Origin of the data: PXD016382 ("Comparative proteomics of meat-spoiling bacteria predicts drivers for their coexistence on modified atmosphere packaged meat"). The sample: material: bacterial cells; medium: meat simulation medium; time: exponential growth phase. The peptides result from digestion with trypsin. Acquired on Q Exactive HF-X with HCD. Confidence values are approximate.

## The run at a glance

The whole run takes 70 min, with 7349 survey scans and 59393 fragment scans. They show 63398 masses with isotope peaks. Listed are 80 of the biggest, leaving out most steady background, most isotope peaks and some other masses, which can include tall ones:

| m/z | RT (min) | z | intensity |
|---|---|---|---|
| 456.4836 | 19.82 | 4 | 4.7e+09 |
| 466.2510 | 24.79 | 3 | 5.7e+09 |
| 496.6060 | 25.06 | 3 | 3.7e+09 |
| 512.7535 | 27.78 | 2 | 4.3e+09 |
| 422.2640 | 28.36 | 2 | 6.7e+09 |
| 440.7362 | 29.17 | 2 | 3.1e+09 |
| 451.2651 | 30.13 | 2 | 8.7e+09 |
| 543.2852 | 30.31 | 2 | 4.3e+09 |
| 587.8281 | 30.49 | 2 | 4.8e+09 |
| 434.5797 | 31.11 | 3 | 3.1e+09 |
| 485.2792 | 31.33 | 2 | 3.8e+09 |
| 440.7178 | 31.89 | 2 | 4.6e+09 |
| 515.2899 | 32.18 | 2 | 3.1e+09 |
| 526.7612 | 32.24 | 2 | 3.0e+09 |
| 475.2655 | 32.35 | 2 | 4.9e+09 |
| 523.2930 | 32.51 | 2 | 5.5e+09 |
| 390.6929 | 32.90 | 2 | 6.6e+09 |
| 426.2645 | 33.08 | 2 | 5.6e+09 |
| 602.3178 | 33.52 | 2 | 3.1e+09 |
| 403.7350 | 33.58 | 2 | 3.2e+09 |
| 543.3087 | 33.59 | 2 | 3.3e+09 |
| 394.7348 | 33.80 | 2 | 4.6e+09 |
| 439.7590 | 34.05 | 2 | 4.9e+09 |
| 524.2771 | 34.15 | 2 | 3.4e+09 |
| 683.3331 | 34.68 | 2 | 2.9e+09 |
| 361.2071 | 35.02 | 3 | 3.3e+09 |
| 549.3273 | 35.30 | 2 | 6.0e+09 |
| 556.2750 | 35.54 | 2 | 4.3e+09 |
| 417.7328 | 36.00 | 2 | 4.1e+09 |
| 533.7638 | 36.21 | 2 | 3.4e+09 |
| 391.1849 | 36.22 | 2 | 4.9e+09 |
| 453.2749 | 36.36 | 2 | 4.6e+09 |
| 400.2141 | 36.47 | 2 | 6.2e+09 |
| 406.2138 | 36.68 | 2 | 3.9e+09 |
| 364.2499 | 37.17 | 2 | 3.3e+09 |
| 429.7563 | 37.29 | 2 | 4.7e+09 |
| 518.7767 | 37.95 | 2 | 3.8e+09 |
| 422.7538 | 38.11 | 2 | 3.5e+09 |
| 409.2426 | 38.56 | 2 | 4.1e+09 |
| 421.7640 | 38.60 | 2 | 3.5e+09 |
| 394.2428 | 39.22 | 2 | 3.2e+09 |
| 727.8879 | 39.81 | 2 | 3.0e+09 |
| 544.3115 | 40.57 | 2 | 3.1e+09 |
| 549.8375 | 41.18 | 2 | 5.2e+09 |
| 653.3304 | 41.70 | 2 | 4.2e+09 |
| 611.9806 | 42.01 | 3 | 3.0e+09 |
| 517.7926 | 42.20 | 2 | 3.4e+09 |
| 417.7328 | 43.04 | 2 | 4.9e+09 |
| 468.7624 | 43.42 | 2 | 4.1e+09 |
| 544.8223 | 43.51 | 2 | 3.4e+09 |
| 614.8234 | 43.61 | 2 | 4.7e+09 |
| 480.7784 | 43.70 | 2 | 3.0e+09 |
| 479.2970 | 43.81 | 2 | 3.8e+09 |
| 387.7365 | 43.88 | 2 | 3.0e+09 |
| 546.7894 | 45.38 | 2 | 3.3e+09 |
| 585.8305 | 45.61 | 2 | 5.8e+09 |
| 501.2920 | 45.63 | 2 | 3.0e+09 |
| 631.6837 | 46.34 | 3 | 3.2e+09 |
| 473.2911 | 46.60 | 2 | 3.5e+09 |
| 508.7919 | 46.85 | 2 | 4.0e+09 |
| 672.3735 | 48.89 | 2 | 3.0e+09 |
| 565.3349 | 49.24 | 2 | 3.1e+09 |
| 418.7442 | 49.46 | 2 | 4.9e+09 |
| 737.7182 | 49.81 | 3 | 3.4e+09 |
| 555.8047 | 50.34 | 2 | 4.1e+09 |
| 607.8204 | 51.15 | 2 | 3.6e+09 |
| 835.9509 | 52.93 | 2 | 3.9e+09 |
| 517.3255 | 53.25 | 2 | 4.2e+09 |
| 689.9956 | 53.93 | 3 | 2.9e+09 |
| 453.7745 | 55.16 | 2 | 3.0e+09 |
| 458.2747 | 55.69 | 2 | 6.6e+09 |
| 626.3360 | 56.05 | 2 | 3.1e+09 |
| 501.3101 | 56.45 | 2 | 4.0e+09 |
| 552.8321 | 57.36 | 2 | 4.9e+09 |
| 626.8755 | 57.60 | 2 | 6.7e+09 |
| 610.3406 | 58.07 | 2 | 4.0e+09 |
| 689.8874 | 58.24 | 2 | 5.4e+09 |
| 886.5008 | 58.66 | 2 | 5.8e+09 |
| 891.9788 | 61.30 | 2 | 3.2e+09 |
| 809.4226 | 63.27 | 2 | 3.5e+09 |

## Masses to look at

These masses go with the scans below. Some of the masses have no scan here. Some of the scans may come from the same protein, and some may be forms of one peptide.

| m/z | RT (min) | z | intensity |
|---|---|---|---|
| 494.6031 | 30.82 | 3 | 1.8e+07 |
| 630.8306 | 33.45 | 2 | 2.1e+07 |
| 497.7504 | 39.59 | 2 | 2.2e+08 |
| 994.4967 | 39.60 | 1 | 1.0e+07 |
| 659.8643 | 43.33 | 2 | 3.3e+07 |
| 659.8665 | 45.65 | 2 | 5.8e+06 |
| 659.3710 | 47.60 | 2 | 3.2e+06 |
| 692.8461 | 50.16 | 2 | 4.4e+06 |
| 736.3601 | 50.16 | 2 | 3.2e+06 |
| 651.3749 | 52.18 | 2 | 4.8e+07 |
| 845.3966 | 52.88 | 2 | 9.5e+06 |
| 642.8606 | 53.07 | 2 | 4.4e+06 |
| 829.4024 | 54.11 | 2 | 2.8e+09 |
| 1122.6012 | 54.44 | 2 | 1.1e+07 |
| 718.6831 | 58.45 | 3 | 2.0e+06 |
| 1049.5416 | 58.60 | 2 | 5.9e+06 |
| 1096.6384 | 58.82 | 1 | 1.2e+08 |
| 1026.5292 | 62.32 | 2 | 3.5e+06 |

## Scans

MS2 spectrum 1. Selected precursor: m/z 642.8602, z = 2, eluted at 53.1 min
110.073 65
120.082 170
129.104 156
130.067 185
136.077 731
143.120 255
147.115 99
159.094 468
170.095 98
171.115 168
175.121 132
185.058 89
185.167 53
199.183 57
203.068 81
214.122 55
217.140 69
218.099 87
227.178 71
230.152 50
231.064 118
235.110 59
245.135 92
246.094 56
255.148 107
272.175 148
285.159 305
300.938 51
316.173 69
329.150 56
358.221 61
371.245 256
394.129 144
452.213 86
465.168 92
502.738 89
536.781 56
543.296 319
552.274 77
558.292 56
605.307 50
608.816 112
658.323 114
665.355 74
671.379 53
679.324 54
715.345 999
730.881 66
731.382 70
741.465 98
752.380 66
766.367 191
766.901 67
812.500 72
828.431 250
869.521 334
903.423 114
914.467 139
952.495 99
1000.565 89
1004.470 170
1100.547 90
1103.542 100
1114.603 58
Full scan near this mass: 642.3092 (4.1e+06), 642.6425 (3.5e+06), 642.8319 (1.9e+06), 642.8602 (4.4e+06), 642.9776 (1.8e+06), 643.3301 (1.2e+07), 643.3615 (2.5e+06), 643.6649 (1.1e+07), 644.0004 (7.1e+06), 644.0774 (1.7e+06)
Assignment: GINMGAAN(-nh3)SILIK - 65%
Protein: Enolase (eno, A0AB35G0D6), if the peptide is right
Fragment ions:
| m/z | ion |
|---|---|
| 129.104 | y1-H2O |
| 143.120 | a2 |
| 147.115 | y1 |
| 171.115 | b2 |
| 285.159 | b3 |
| 741.465 | y7 |
| 812.500 | y8 |
| 869.521 | y9 |
| 1000.565 | y10 |
| 1114.603 | y11 |

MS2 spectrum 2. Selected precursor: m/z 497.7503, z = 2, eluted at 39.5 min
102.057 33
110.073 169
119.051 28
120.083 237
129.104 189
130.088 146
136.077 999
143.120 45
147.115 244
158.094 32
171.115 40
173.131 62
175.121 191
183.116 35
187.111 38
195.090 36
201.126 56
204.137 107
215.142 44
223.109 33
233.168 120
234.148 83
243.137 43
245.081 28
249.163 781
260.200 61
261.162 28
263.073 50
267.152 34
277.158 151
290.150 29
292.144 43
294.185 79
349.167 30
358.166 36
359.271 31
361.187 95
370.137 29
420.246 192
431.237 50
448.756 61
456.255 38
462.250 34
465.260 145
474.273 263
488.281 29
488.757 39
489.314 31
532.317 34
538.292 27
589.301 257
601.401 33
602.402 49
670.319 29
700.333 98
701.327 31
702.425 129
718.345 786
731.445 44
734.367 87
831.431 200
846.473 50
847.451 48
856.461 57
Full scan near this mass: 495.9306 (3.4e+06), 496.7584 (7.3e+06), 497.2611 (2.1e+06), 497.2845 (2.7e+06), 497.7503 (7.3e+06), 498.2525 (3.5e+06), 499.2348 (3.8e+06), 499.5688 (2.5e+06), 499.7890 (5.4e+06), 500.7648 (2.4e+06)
Assignment: YLEDLADR - 99%
Protein: Enolase (eno, A0AB35G0D6)
Fragment ions:
| m/z | ion |
|---|---|
| 102.057 | Imm-E |
| 136.077 | Imm-Y |
| 158.094 | y1-NH3 |
| 175.121 | y1 |
| 215.142 | int LE-CO |
| 243.137 | int LE |
| 245.081 | int ED |
| 249.163 | a2 |
| 277.158 | b2 |
| 290.150 | y2 |
| 358.166 | int LED |
| 361.187 | y3 |
| 474.273 | y4 |
| 589.301 | y5 |
| 700.333 | y6-H2O |
| 718.345 | y6 |
| 831.431 | y7 |

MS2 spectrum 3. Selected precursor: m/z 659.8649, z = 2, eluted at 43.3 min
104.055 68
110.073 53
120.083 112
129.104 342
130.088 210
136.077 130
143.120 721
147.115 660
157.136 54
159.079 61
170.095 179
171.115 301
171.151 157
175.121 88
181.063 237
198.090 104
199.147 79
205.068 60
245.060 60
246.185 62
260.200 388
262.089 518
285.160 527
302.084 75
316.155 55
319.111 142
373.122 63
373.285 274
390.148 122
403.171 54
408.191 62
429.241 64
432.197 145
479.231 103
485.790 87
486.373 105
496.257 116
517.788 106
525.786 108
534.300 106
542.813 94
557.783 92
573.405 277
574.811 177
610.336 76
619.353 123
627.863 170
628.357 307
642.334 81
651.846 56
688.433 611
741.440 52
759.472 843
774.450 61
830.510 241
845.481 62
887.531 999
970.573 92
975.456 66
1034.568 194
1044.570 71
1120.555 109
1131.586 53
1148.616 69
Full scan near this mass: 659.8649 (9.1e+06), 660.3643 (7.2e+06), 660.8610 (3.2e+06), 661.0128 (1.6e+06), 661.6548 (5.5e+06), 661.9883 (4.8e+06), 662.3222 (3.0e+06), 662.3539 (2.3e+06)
Assignment: GINM(ox)GAAN(deam)SILIK - 99%
Protein: Enolase (eno, A0AB35G0D6)
Fragment ions:
| m/z | ion |
|---|---|
| 104.055 | Imm-M |
| 129.104 | y1-H2O |
| 130.088 | y1-NH3 |
| 143.120 | a2 |
| 147.115 | y1 |
| 171.115 | b2 |
| 205.068 | int M(ox)G |
| 260.200 | y2 |
| 262.089 | int NM(ox) |
| 285.160 | b3 |
| 316.155 | int N(deam)SI |
| 319.111 | int NM(ox)G |
| 373.285 | y3 |
| 390.148 | int NM(ox)GA |
| 429.241 | int N(deam)SIL |
| 432.197 | b4 |
| 485.790 | y10-CH4SO++ |
| 486.373 | y4 |
| 496.257 | b6-CH4SO |
| 517.788 | y10++ |
| 542.813 | y11-CH4SO++ |
| 573.405 | y5 |
| 574.811 | y11++ |
| 627.863 | parent-CH4SO++ |
| 688.433 | y6 |
| 759.472 | y7 |
| 830.510 | y8 |
| 887.531 | y9 |
| 970.573 | y10-CH4SO |
| 1034.568 | y10 |
| 1131.586 | y11-NH3 |
| 1148.616 | y11 |

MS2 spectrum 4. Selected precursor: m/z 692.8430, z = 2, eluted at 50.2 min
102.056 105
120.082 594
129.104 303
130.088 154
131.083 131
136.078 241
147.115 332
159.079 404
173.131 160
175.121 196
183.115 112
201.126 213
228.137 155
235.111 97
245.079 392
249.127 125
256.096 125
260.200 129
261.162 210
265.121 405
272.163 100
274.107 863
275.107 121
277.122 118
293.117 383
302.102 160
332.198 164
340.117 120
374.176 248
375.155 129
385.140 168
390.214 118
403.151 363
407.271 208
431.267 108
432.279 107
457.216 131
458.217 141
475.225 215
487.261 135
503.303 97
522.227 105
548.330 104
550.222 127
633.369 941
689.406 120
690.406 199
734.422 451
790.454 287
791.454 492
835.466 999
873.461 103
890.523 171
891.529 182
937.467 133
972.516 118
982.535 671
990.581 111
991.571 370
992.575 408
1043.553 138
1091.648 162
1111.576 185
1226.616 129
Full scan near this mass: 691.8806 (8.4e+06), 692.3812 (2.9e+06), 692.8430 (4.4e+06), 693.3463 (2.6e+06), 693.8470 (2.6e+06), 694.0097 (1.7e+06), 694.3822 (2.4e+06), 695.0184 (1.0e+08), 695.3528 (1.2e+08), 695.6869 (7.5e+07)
Assignment: TGDEFTTPEFIK - 99%
Protein: Enolase (eno, A0AB35G0D6)
Fragment ions:
| m/z | ion |
|---|---|
| 102.056 | Imm-E |
| 120.082 | Imm-F |
| 129.104 | y1-H2O |
| 130.088 | y1-NH3 |
| 131.083 | a2 |
| 147.115 | y1 |
| 159.079 | b2 |
| 245.079 | int DE |
| 249.127 | int FT |
| 256.096 | b3-H2O |
| 260.200 | y2 |
| 261.162 | int FI |
| 274.107 | b3 |
| 277.122 | int EF |
| 302.102 | int GDE |
| 374.176 | int PEF |
| 375.155 | a4 |
| 385.140 | b4-H2O |
| 403.151 | b4 |
| 407.271 | y3 |
| 475.225 | int TPEF |
| 487.261 | int PEFI |
| 522.227 | a5 |
| 550.222 | b5 |
| 633.369 | y5 |
| 734.422 | y6 |
| 835.466 | y7 |
| 982.535 | y8 |
| 1111.576 | y9 |
| 1226.616 | y10 |

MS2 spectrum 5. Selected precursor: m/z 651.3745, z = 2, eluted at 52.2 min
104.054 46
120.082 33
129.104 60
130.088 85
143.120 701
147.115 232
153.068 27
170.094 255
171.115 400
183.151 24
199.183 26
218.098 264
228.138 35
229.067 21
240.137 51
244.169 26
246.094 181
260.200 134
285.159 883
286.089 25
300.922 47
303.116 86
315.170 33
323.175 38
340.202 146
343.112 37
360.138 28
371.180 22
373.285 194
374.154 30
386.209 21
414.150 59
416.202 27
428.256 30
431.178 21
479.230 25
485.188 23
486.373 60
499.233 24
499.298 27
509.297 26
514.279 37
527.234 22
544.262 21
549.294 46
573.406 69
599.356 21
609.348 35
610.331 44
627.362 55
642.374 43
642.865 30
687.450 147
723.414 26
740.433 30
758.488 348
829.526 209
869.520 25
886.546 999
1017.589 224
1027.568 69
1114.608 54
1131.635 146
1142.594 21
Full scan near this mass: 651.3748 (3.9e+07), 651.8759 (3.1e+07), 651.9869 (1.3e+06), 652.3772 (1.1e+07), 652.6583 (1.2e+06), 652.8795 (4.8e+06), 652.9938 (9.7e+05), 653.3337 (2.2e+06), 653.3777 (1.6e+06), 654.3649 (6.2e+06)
Against scan 3, the neutral mass is about 16.98 Da lighter. Recurring here: that scan's b2, b3, y1, y2, y3, y4 and y5. Shifted by that mass, divided by the ion's charge: that scan's y10 to 1017.589, y10++ to 509.297, y11 to 1131.635.
Assignment: GINMGAANSILIK - 99%
Protein: Enolase (eno, A0AB35G0D6)
Fragment ions:
| m/z | ion |
|---|---|
| 104.054 | Imm-M |
| 129.104 | y1-H2O |
| 130.088 | y1-NH3 |
| 143.120 | a2 |
| 147.115 | y1 |
| 171.115 | b2 |
| 218.098 | int NM-CO |
| 228.138 | int IN |
| 246.094 | int NM |
| 260.200 | y2 |
| 285.159 | b3 |
| 303.116 | int NMG |
| 315.170 | int NSI |
| 373.285 | y3 |
| 374.154 | int NMGA |
| 386.209 | int ANSI |
| 416.202 | b4 |
| 428.256 | int NSIL |
| 486.373 | y4 |
| 509.297 | y10++ |
| 527.234 | b6-NH3 |
| 544.262 | b6 |
| 573.406 | y5 |
| 642.374 | parent-H2O++ |
| 642.865 | parent-NH3++ |
| 687.450 | y6 |
| 758.488 | y7 |
| 829.526 | y8 |
| 869.520 | y9-NH3 |
| 886.546 | y9 |
| 1017.589 | y10 |
| 1114.608 | y11-NH3 |
| 1131.635 | y11 |

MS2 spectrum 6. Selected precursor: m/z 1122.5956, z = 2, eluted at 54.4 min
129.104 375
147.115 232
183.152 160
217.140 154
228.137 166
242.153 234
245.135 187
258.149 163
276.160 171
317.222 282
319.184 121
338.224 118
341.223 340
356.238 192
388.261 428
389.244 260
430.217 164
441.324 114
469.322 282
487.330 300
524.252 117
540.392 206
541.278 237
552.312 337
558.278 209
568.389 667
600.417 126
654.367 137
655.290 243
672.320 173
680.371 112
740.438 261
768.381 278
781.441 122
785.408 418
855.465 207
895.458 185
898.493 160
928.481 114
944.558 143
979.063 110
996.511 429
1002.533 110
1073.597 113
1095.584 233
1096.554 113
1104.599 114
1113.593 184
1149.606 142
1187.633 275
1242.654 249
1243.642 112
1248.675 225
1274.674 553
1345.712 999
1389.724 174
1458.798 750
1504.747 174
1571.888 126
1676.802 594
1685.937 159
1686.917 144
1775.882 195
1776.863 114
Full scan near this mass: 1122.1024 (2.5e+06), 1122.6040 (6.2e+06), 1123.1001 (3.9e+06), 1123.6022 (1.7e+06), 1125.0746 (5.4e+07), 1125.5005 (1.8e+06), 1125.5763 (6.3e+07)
Assignment: KVQLVGDDFFVTNTQYLEK - 99%
Protein: Enolase (eno, A0AB35G0D6)
Fragment ions:
| m/z | ion |
|---|---|
| 129.104 | y1-H2O |
| 147.115 | y1 |
| 258.149 | y2-H2O |
| 276.160 | y2 |
| 338.224 | b3-H2O |
| 341.223 | int VQL |
| 356.238 | b3 |
| 389.244 | y3 |
| 441.324 | a4 |
| 469.322 | b4 |
| 540.392 | a5 |
| 552.312 | y4 |
| 568.389 | b5 |
| 680.371 | y5 |
| 740.438 | b7 |
| 855.465 | b8 |
| 895.458 | y7 |
| 928.481 | b16++ |
| 996.511 | y8 |
| 1002.533 | b9 |
| 1095.584 | y9 |
| 1113.593 | parent-H2O++ |
| 1149.606 | b10 |
| 1242.654 | y10 |
| 1248.675 | b11 |
| 1389.724 | y11 |
| 1504.747 | y12 |
| 1676.802 | y14 |
| 1775.882 | y15 |

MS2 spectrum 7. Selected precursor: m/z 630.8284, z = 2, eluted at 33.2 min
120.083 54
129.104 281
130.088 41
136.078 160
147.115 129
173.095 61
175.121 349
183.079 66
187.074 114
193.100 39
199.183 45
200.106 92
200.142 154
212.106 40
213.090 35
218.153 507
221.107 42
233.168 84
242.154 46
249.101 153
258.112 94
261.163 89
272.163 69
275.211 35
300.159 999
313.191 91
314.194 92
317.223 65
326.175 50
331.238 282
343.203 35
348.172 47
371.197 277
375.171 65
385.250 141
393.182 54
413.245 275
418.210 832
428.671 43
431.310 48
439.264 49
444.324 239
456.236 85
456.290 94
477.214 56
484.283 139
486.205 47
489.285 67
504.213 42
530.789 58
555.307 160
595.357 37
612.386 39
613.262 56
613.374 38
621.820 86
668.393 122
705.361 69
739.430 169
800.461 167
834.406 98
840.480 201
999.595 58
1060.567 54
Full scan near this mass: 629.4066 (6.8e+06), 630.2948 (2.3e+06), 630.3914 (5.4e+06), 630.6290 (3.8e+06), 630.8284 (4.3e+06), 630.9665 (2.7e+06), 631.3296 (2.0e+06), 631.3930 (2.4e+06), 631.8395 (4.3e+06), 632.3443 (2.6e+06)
Assignment: EAGYTAIVSH(cam)R - 75%
Protein: Enolase (eno, A0AB35G0D6), if the peptide is right
Fragment ions:
| m/z | ion |
|---|---|
| 136.078 | Imm-Y |
| 173.095 | a2 |
| 175.121 | y1 |
| 183.079 | b2-H2O |
| 258.112 | b3 |
| 385.250 | int TAIV |
| 393.182 | int AGYT |
| 456.236 | y3 |
| 504.213 | b5-H2O |
| 530.789 | y9++ |
| 555.307 | y4 |
| 621.820 | parent-H2O++ |
| 668.393 | y5 |
| 739.430 | y6 |
| 840.480 | y7 |
| 1060.567 | y9 |

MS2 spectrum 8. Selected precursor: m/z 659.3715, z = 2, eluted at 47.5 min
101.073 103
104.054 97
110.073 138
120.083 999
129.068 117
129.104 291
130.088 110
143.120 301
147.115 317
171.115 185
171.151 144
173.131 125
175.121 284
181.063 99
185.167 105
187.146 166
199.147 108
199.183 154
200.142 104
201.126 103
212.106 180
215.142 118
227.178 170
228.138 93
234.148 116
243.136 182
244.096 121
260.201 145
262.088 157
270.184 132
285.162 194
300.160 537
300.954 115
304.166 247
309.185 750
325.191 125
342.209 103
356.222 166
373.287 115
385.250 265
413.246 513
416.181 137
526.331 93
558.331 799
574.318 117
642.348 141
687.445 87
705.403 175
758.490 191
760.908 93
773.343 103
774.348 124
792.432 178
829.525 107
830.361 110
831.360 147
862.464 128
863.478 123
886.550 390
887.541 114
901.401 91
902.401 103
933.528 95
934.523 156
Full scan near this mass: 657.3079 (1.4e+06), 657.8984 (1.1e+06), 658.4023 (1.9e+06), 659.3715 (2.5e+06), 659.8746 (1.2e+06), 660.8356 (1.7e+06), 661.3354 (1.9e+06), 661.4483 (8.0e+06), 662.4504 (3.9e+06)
Against scan 3, the neutral mass is about 0.99 Da lighter. Shared peaks include that scan's b2, b3, y1, y2 and y3. Moved by the same mass, divided by the ion's charge: scan 3's y6 to 687.445, y7 to 758.490, y8 to 829.525, y9 to 886.550, y11++ to 574.318.
Assignment: GINM(ox)GAANSILIK - 99%
Protein: Enolase (eno, A0AB35G0D6)
Fragment ions:
| m/z | ion |
|---|---|
| 104.054 | Imm-M |
| 129.104 | y1-H2O |
| 130.088 | y1-NH3 |
| 143.120 | a2 |
| 147.115 | y1 |
| 171.115 | b2 |
| 260.201 | y2 |
| 285.162 | b3 |
| 373.287 | y3 |
| 574.318 | y11++ |
| 687.445 | y6 |
| 758.490 | y7 |
| 829.525 | y8 |
| 886.550 | y9 |

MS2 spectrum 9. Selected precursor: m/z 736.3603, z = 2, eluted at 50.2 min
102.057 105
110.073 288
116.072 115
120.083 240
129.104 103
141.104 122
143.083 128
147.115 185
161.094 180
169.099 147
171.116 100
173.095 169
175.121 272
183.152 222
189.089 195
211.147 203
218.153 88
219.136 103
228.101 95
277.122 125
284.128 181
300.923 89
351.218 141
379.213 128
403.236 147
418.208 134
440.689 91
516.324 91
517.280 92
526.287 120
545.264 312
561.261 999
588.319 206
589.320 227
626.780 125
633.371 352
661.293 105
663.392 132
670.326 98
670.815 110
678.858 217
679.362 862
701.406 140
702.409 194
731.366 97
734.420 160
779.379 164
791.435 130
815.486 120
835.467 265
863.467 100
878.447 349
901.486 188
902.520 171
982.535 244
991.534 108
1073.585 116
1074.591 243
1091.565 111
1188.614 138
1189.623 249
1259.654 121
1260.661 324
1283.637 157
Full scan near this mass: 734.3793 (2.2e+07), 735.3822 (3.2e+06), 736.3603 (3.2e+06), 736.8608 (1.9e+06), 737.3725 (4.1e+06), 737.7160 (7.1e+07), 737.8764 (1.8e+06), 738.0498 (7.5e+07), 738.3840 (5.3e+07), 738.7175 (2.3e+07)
Against scan 4, the neutral mass is about 87.03 Da heavier. The two peak together, so the shorter may have broken off the longer in the ion source. Recurring here: that scan's y1, y5, y6, y7 and y8.
Assignment: STGDEFTTPEFIK - 99%
Protein: Enolase (eno, A0AB35G0D6)
Fragment ions:
| m/z | ion |
|---|---|
| 102.057 | Imm-E |
| 120.083 | Imm-F |
| 129.104 | y1-H2O |
| 147.115 | y1 |
| 161.094 | a2 |
| 189.089 | b2 |
| 228.101 | b3-H2O |
| 633.371 | y5 |
| 734.420 | y6 |
| 835.467 | y7 |
| 982.535 | y8 |
| 1283.637 | y11 |

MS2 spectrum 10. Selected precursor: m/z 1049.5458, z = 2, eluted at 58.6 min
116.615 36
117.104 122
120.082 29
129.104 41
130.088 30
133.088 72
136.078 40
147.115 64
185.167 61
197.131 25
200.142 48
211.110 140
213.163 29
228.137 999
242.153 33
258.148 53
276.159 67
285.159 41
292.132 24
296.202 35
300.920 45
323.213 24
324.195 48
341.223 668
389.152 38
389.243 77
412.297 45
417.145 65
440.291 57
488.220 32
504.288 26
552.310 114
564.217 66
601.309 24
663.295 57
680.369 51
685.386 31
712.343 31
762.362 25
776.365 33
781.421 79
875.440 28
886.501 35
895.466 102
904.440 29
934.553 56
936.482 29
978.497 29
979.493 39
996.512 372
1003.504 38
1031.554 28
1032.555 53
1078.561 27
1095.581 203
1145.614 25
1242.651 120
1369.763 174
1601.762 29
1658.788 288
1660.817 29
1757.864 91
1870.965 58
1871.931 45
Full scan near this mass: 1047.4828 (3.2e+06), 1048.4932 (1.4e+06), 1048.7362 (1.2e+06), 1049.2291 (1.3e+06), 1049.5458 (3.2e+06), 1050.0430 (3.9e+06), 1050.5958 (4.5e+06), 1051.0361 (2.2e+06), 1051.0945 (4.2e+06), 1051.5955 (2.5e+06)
Assignment: VQLVGDD(-h2o)FFVTNTQYLEK - 45% or VQLVGD(-h2o)DFFVTNTQYLEK - 40%
Localization is not certain.
Protein: Enolase (eno, A0AB35G0D6)
Fragment ions, taking the likeliest candidate:
| m/z | ion |
|---|---|
| 120.082 | Imm-F |
| 129.104 | y1-H2O |
| 130.088 | y1-NH3 |
| 136.078 | Imm-Y |
| 147.115 | y1 |
| 185.167 | int LV-CO |
| 200.142 | a2 |
| 211.110 | b2-NH3 |
| 213.163 | int LV |
| 228.137 | b2 |
| 242.153 | int QL |
| 258.148 | y2-H2O |
| 276.159 | y2 |
| 292.132 | int QY |
| 323.213 | b3-H2O |
| 324.195 | b3-NH3 |
| 341.223 | b3 |
| 389.243 | y3 |
| 412.297 | a4 |
| 417.145 | int GDD(-h2o)F |
| 440.291 | b4 |
| 552.310 | y4 |
| 680.369 | y5 |
| 781.421 | y6 |
| 895.466 | y7 |
| 978.497 | y8-H2O |
| 979.493 | y8-NH3 |
| 996.512 | y8 |
| 1003.504 | b9 |
| 1078.561 | y9-NH3 |
| 1095.581 | y9 |
| 1242.651 | y10 |
| 1601.762 | y13 |
| 1658.788 | y14 |
| 1757.864 | y15 |

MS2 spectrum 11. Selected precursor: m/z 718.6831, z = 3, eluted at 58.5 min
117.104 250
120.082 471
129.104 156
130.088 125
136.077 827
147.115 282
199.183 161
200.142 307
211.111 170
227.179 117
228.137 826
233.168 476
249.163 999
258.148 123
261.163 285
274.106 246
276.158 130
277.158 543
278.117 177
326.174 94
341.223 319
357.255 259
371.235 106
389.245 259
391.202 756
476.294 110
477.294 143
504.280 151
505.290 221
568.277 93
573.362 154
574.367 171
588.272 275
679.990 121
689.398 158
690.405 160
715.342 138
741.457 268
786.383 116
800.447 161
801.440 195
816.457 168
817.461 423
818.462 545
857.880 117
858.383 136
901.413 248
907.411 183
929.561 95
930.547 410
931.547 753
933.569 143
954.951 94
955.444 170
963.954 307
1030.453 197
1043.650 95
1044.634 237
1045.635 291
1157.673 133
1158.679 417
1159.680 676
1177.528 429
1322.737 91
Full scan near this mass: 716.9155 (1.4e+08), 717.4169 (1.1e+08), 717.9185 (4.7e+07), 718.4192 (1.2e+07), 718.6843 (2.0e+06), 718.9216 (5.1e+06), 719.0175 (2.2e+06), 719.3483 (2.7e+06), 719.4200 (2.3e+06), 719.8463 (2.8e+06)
Assignment: VQLVGDDFFVTNTQYLEK with a calcium ion in place of two protons (+37.947 Da) (unlocalised) - 40%
Protein: Enolase (eno, A0AB35G0D6), if the peptide is right
Fragment ions:
| m/z | ion |
|---|---|
| 120.082 | Imm-F |
| 129.104 | y1-H2O |
| 130.088 | y1-NH3 |
| 136.077 | Imm-Y |
| 147.115 | y1 |
| 200.142 | a2 |
| 211.111 | b2-NH3 |
| 228.137 | b2 |
| 258.148 | y2-H2O |
| 276.158 | y2 |
| 341.223 | b3 |
| 371.235 | y3-H2O |
| 389.245 | y3 |
| 857.880 | y14++ |
| 858.383 | y14++ 13C |
| 907.411 | y15++ |
| 954.951 | y16-H2O++ |
| 955.444 | y16-NH3++ |
| 963.954 | y16++ |

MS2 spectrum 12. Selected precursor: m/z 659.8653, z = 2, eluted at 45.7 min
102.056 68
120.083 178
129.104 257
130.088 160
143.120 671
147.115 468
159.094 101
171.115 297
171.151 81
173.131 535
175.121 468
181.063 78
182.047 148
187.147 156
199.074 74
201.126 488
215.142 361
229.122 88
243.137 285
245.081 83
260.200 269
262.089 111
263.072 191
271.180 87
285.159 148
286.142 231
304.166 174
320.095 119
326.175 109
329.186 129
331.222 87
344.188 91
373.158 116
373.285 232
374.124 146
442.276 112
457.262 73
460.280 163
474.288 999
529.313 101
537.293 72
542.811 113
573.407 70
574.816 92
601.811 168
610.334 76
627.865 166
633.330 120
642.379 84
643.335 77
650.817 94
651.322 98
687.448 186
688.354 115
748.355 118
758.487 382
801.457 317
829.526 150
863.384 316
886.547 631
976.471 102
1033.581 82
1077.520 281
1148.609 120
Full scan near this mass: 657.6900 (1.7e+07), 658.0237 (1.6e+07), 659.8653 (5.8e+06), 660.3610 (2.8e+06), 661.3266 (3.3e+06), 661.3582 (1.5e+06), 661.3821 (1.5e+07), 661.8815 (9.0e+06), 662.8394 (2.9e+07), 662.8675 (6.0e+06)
Same precursor as scan 3, but 2 min later. A modification may sit on another residue here, which would move the fragments between the two sites. The peaks in common include scan 3's b2, y1, y2, y3, y5 and y11.
Assignment: GIN(deam)M(ox)GAANSILIK - 99%
Protein: Enolase (eno, A0AB35G0D6)
Fragment ions:
| m/z | ion |
|---|---|
| 129.104 | y1-H2O |
| 130.088 | y1-NH3 |
| 143.120 | a2 |
| 147.115 | y1 |
| 171.115 | b2 |
| 260.200 | y2 |
| 286.142 | b3 |
| 320.095 | int N(deam)M(ox)G |
| 373.285 | y3 |
| 573.407 | y5 |
| 627.865 | parent-CH4SO++ |
| 687.448 | y6 |
| 758.487 | y7 |
| 829.526 | y8 |
| 886.547 | y9 |
| 1033.581 | y10 |
| 1148.609 | y11 |

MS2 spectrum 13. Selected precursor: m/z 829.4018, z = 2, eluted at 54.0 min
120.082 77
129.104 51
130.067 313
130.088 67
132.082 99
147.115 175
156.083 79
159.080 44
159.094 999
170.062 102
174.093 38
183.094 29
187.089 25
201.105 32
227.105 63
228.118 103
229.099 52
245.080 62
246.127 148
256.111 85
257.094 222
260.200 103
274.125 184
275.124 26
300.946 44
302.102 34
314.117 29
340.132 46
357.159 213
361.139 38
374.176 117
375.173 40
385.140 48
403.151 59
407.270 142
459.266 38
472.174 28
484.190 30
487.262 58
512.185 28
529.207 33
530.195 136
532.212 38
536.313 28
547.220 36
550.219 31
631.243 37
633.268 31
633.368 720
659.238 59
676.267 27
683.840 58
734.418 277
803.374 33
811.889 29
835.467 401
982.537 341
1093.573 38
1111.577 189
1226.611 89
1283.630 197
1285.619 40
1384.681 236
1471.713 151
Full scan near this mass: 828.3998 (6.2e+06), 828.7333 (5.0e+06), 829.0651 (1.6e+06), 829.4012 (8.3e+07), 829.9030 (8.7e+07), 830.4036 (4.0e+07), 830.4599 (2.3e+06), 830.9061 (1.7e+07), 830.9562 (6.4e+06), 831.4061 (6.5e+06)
Relative to scan 9, the neutral mass is about 186.08 Da heavier. The peaks in common include scan 9's y1, y5, y6, y7, y8 and y11. Shifted by that mass: scan 9's b2 to 375.173 (b3 here).
Assignment: WSTGDEFTTPEFIK - 99%
Protein: Enolase (eno, A0AB35G0D6)
Fragment ions:
| m/z | ion |
|---|---|
| 120.082 | Imm-F |
| 129.104 | y1-H2O |
| 130.088 | y1-NH3 |
| 147.115 | y1 |
| 159.080 | int TG |
| 159.094 | Imm-W |
| 227.105 | int PE |
| 245.080 | int DE |
| 246.127 | a2 |
| 256.111 | b2-H2O |
| 260.200 | y2 |
| 274.125 | b2 |
| 302.102 | int GDE |
| 357.159 | b3-H2O |
| 361.139 | int STGD |
| 374.176 | int PEF |
| 375.173 | b3 |
| 403.151 | int TGDE |
| 407.270 | y3 |
| 487.262 | int PEFI |
| 529.207 | b5-H2O |
| 536.313 | y4 |
| 547.220 | b5 |
| 633.368 | y5 |
| 676.267 | b6 |
| 683.840 | y12-H2O++ |
| 734.418 | y6 |
| 835.467 | y7 |
| 982.537 | y8 |
| 1093.573 | y9-H2O |
| 1111.577 | y9 |
| 1226.611 | y10 |
| 1283.630 | y11 |
| 1384.681 | y12 |
| 1471.713 | y13 |

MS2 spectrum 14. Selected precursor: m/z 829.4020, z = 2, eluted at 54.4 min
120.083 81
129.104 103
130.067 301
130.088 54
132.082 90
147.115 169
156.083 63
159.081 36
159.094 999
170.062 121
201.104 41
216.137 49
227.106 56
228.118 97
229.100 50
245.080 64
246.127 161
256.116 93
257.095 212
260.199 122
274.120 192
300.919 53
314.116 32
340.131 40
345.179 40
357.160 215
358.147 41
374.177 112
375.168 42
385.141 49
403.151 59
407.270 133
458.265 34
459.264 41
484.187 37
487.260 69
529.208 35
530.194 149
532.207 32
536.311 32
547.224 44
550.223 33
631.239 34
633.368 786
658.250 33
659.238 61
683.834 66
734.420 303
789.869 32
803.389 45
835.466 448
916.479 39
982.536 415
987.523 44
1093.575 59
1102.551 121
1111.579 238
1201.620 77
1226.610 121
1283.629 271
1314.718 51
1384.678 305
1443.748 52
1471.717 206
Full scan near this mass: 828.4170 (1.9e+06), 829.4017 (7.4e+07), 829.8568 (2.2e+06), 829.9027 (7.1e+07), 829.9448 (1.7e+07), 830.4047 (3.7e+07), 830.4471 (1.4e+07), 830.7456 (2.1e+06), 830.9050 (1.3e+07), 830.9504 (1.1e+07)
Same precursor as scan 13 and at about the same time. Shared peaks include scan 13's y6, y7, y8, y9, y10, y11, y12 and y13.
Assignment: WSTGDEFTTPEFIK - 99%
Protein: Enolase (eno, A0AB35G0D6)
Fragment ions:
| m/z | ion |
|---|---|
| 120.083 | Imm-F |
| 129.104 | y1-H2O |
| 130.088 | y1-NH3 |
| 147.115 | y1 |
| 159.094 | Imm-W |
| 227.106 | int PE |
| 245.080 | int DE |
| 246.127 | a2 |
| 260.199 | y2 |
| 274.120 | b2 |
| 357.160 | b3-H2O |
| 374.177 | int PEF |
| 375.168 | b3 |
| 403.151 | int TGDE |
| 407.270 | y3 |
| 487.260 | int PEFI |
| 529.208 | b5-H2O |
| 536.311 | y4 |
| 547.224 | b5 |
| 633.368 | y5 |
| 658.250 | b6-H2O |
| 683.834 | y12-H2O++ |
| 734.420 | y6 |
| 835.466 | y7 |
| 982.536 | y8 |
| 1093.575 | y9-H2O |
| 1111.579 | y9 |
| 1226.610 | y10 |
| 1283.629 | y11 |
| 1384.678 | y12 |
| 1471.717 | y13 |
Likely co-fragmented peptide: SKELVDALDALEAER [z=2] - b2 216.137, b3 345.179, b4 458.265, y8 916.479, y9 987.523, y10 1102.551, y11 1201.620, y13 1443.748

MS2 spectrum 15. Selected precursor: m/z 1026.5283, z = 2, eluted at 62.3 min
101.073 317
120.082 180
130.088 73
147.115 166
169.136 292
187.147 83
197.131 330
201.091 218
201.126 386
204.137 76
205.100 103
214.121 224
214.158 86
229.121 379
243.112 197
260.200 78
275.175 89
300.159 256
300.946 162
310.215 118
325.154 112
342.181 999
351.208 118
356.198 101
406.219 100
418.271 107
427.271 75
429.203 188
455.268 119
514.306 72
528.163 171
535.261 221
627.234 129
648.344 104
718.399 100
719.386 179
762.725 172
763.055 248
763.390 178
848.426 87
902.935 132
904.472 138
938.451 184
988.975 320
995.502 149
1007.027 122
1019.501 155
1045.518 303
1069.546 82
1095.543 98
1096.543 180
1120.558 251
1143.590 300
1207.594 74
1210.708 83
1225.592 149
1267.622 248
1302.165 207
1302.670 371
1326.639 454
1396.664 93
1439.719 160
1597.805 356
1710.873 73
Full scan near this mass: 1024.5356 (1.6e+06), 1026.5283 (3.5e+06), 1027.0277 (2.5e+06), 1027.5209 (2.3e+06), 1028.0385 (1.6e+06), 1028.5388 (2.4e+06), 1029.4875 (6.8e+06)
Assignment: VNQIGTLTETFEAIEM(cam)AK - 35% or VNQIGTLTETFEAIEMAK(cam) - 25%
Localization is not certain.
Protein: Enolase (eno, A0AB35G0D6), if the peptide is right
Fragment ions, taking the likeliest candidate:
| m/z | ion |
|---|---|
| 101.073 | Imm-Q |
| 120.082 | Imm-F |
| 130.088 | y1-NH3 |
| 147.115 | y1 |
| 201.126 | y2-NH3 |
| 214.121 | b2 |
| 325.154 | b3-NH3 |
| 342.181 | b3 |
| 356.198 | int NQI |
| 406.219 | y3 |
| 427.271 | a4 |
| 455.268 | b4 |
| 535.261 | y4 |
| 648.344 | y5 |
| 719.386 | y6 |
| 848.426 | y7 |
| 995.502 | y8 |
| 1096.543 | y9 |
| 1207.594 | y10-H2O |
| 1225.592 | y10 |
| 1326.639 | y11 |
| 1439.719 | y12 |
| 1597.805 | y14 |
| 1710.873 | y15 |

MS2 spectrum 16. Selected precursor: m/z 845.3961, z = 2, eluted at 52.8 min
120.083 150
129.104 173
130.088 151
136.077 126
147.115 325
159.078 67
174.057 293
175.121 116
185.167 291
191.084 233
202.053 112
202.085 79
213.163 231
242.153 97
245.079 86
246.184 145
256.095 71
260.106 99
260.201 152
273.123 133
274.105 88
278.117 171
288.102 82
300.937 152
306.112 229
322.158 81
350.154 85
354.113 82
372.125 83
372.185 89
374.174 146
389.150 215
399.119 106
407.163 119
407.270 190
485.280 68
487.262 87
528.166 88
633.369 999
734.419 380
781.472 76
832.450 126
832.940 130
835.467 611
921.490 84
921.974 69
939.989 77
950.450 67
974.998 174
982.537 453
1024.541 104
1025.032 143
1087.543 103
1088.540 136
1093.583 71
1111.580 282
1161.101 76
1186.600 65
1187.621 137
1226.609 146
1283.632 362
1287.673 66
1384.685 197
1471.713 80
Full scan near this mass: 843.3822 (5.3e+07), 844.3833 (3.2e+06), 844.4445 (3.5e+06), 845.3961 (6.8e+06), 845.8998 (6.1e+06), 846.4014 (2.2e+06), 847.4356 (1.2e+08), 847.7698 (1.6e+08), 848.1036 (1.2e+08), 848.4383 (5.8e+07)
Compared with scan 14, the neutral mass is about 31.99 Da heavier. Recurring here: scan 14's y6, y7, y8, y9, y10, y11, y12 and y13. Shifted by that mass: that scan's b2 to 306.112, b3 to 407.163.
Assignment: W(diox)STGDEFTTPEFIK - 90%
Protein: Enolase (eno, A0AB35G0D6)
Fragment ions:
| m/z | ion |
|---|---|
| 120.083 | Imm-F |
| 129.104 | y1-H2O |
| 130.088 | y1-NH3 |
| 147.115 | y1 |
| 159.078 | int TG |
| 191.084 | a1 |
| 245.079 | int DE |
| 256.095 | int TGD-H2O |
| 260.201 | y2 |
| 274.105 | int TGD |
| 278.117 | a2 |
| 288.102 | b2-H2O |
| 306.112 | b2 |
| 374.174 | int PEF |
| 389.150 | b3-H2O |
| 407.163 | b3 |
| 407.270 | y3 |
| 487.262 | int PEFI |
| 633.369 | y5 |
| 734.419 | y6 |
| 835.467 | y7 |
| 982.537 | y8 |
| 1111.580 | y9 |
| 1226.609 | y10 |
| 1283.632 | y11 |
| 1384.685 | y12 |
| 1471.713 | y13 |

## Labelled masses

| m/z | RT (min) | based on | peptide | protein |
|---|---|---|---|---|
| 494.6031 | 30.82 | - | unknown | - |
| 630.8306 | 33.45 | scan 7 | EAGYTAIVSH(cam)R (uncertain) | eno, if the peptide is right |
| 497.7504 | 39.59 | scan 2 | YLEDLADR | eno |
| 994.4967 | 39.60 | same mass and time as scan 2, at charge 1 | YLEDLADR | eno |
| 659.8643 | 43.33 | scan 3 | GINM(ox)GAAN(deam)SILIK | eno |
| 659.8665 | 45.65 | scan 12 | GIN(deam)M(ox)GAANSILIK | eno |
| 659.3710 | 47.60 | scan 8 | GINM(ox)GAANSILIK | eno |
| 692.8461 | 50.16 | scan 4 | TGDEFTTPEFIK | eno |
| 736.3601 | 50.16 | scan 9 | STGDEFTTPEFIK | eno |
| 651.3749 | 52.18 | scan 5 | GINMGAANSILIK | eno |
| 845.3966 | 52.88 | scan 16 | W(diox)STGDEFTTPEFIK | eno |
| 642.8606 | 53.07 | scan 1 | GINMGAAN(-nh3)SILIK (uncertain) | eno, if the peptide is right |
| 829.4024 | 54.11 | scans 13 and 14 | WSTGDEFTTPEFIK | eno |
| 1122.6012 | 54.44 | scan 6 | KVQLVGDDFFVTNTQYLEK | eno |
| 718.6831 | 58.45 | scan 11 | VQLVGDDFFVTNTQYLEK + a calcium ion in place of two protons (+37.947 Da) (site open) (only a guess) | eno, if the peptide is right |
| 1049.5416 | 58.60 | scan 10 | VQLVGDD(-h2o)FFVTNTQYLEK (site uncertain) | eno |
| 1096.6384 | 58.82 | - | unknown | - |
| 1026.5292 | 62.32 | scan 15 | VNQIGTLTETFEAIEM(cam)AK (only a guess) | eno, if the peptide is right |

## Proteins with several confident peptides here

- Scans 2, 3, 4, 5, 6, 8, 9, 10, 12, 13, 14 and 16: 7 peptides of Enolase (eno, A0AB35G0D6). These scans cover residues 261-282 and 310-341 of its 441 residues. Scans 1, 7, 11 and 15 may belong here too.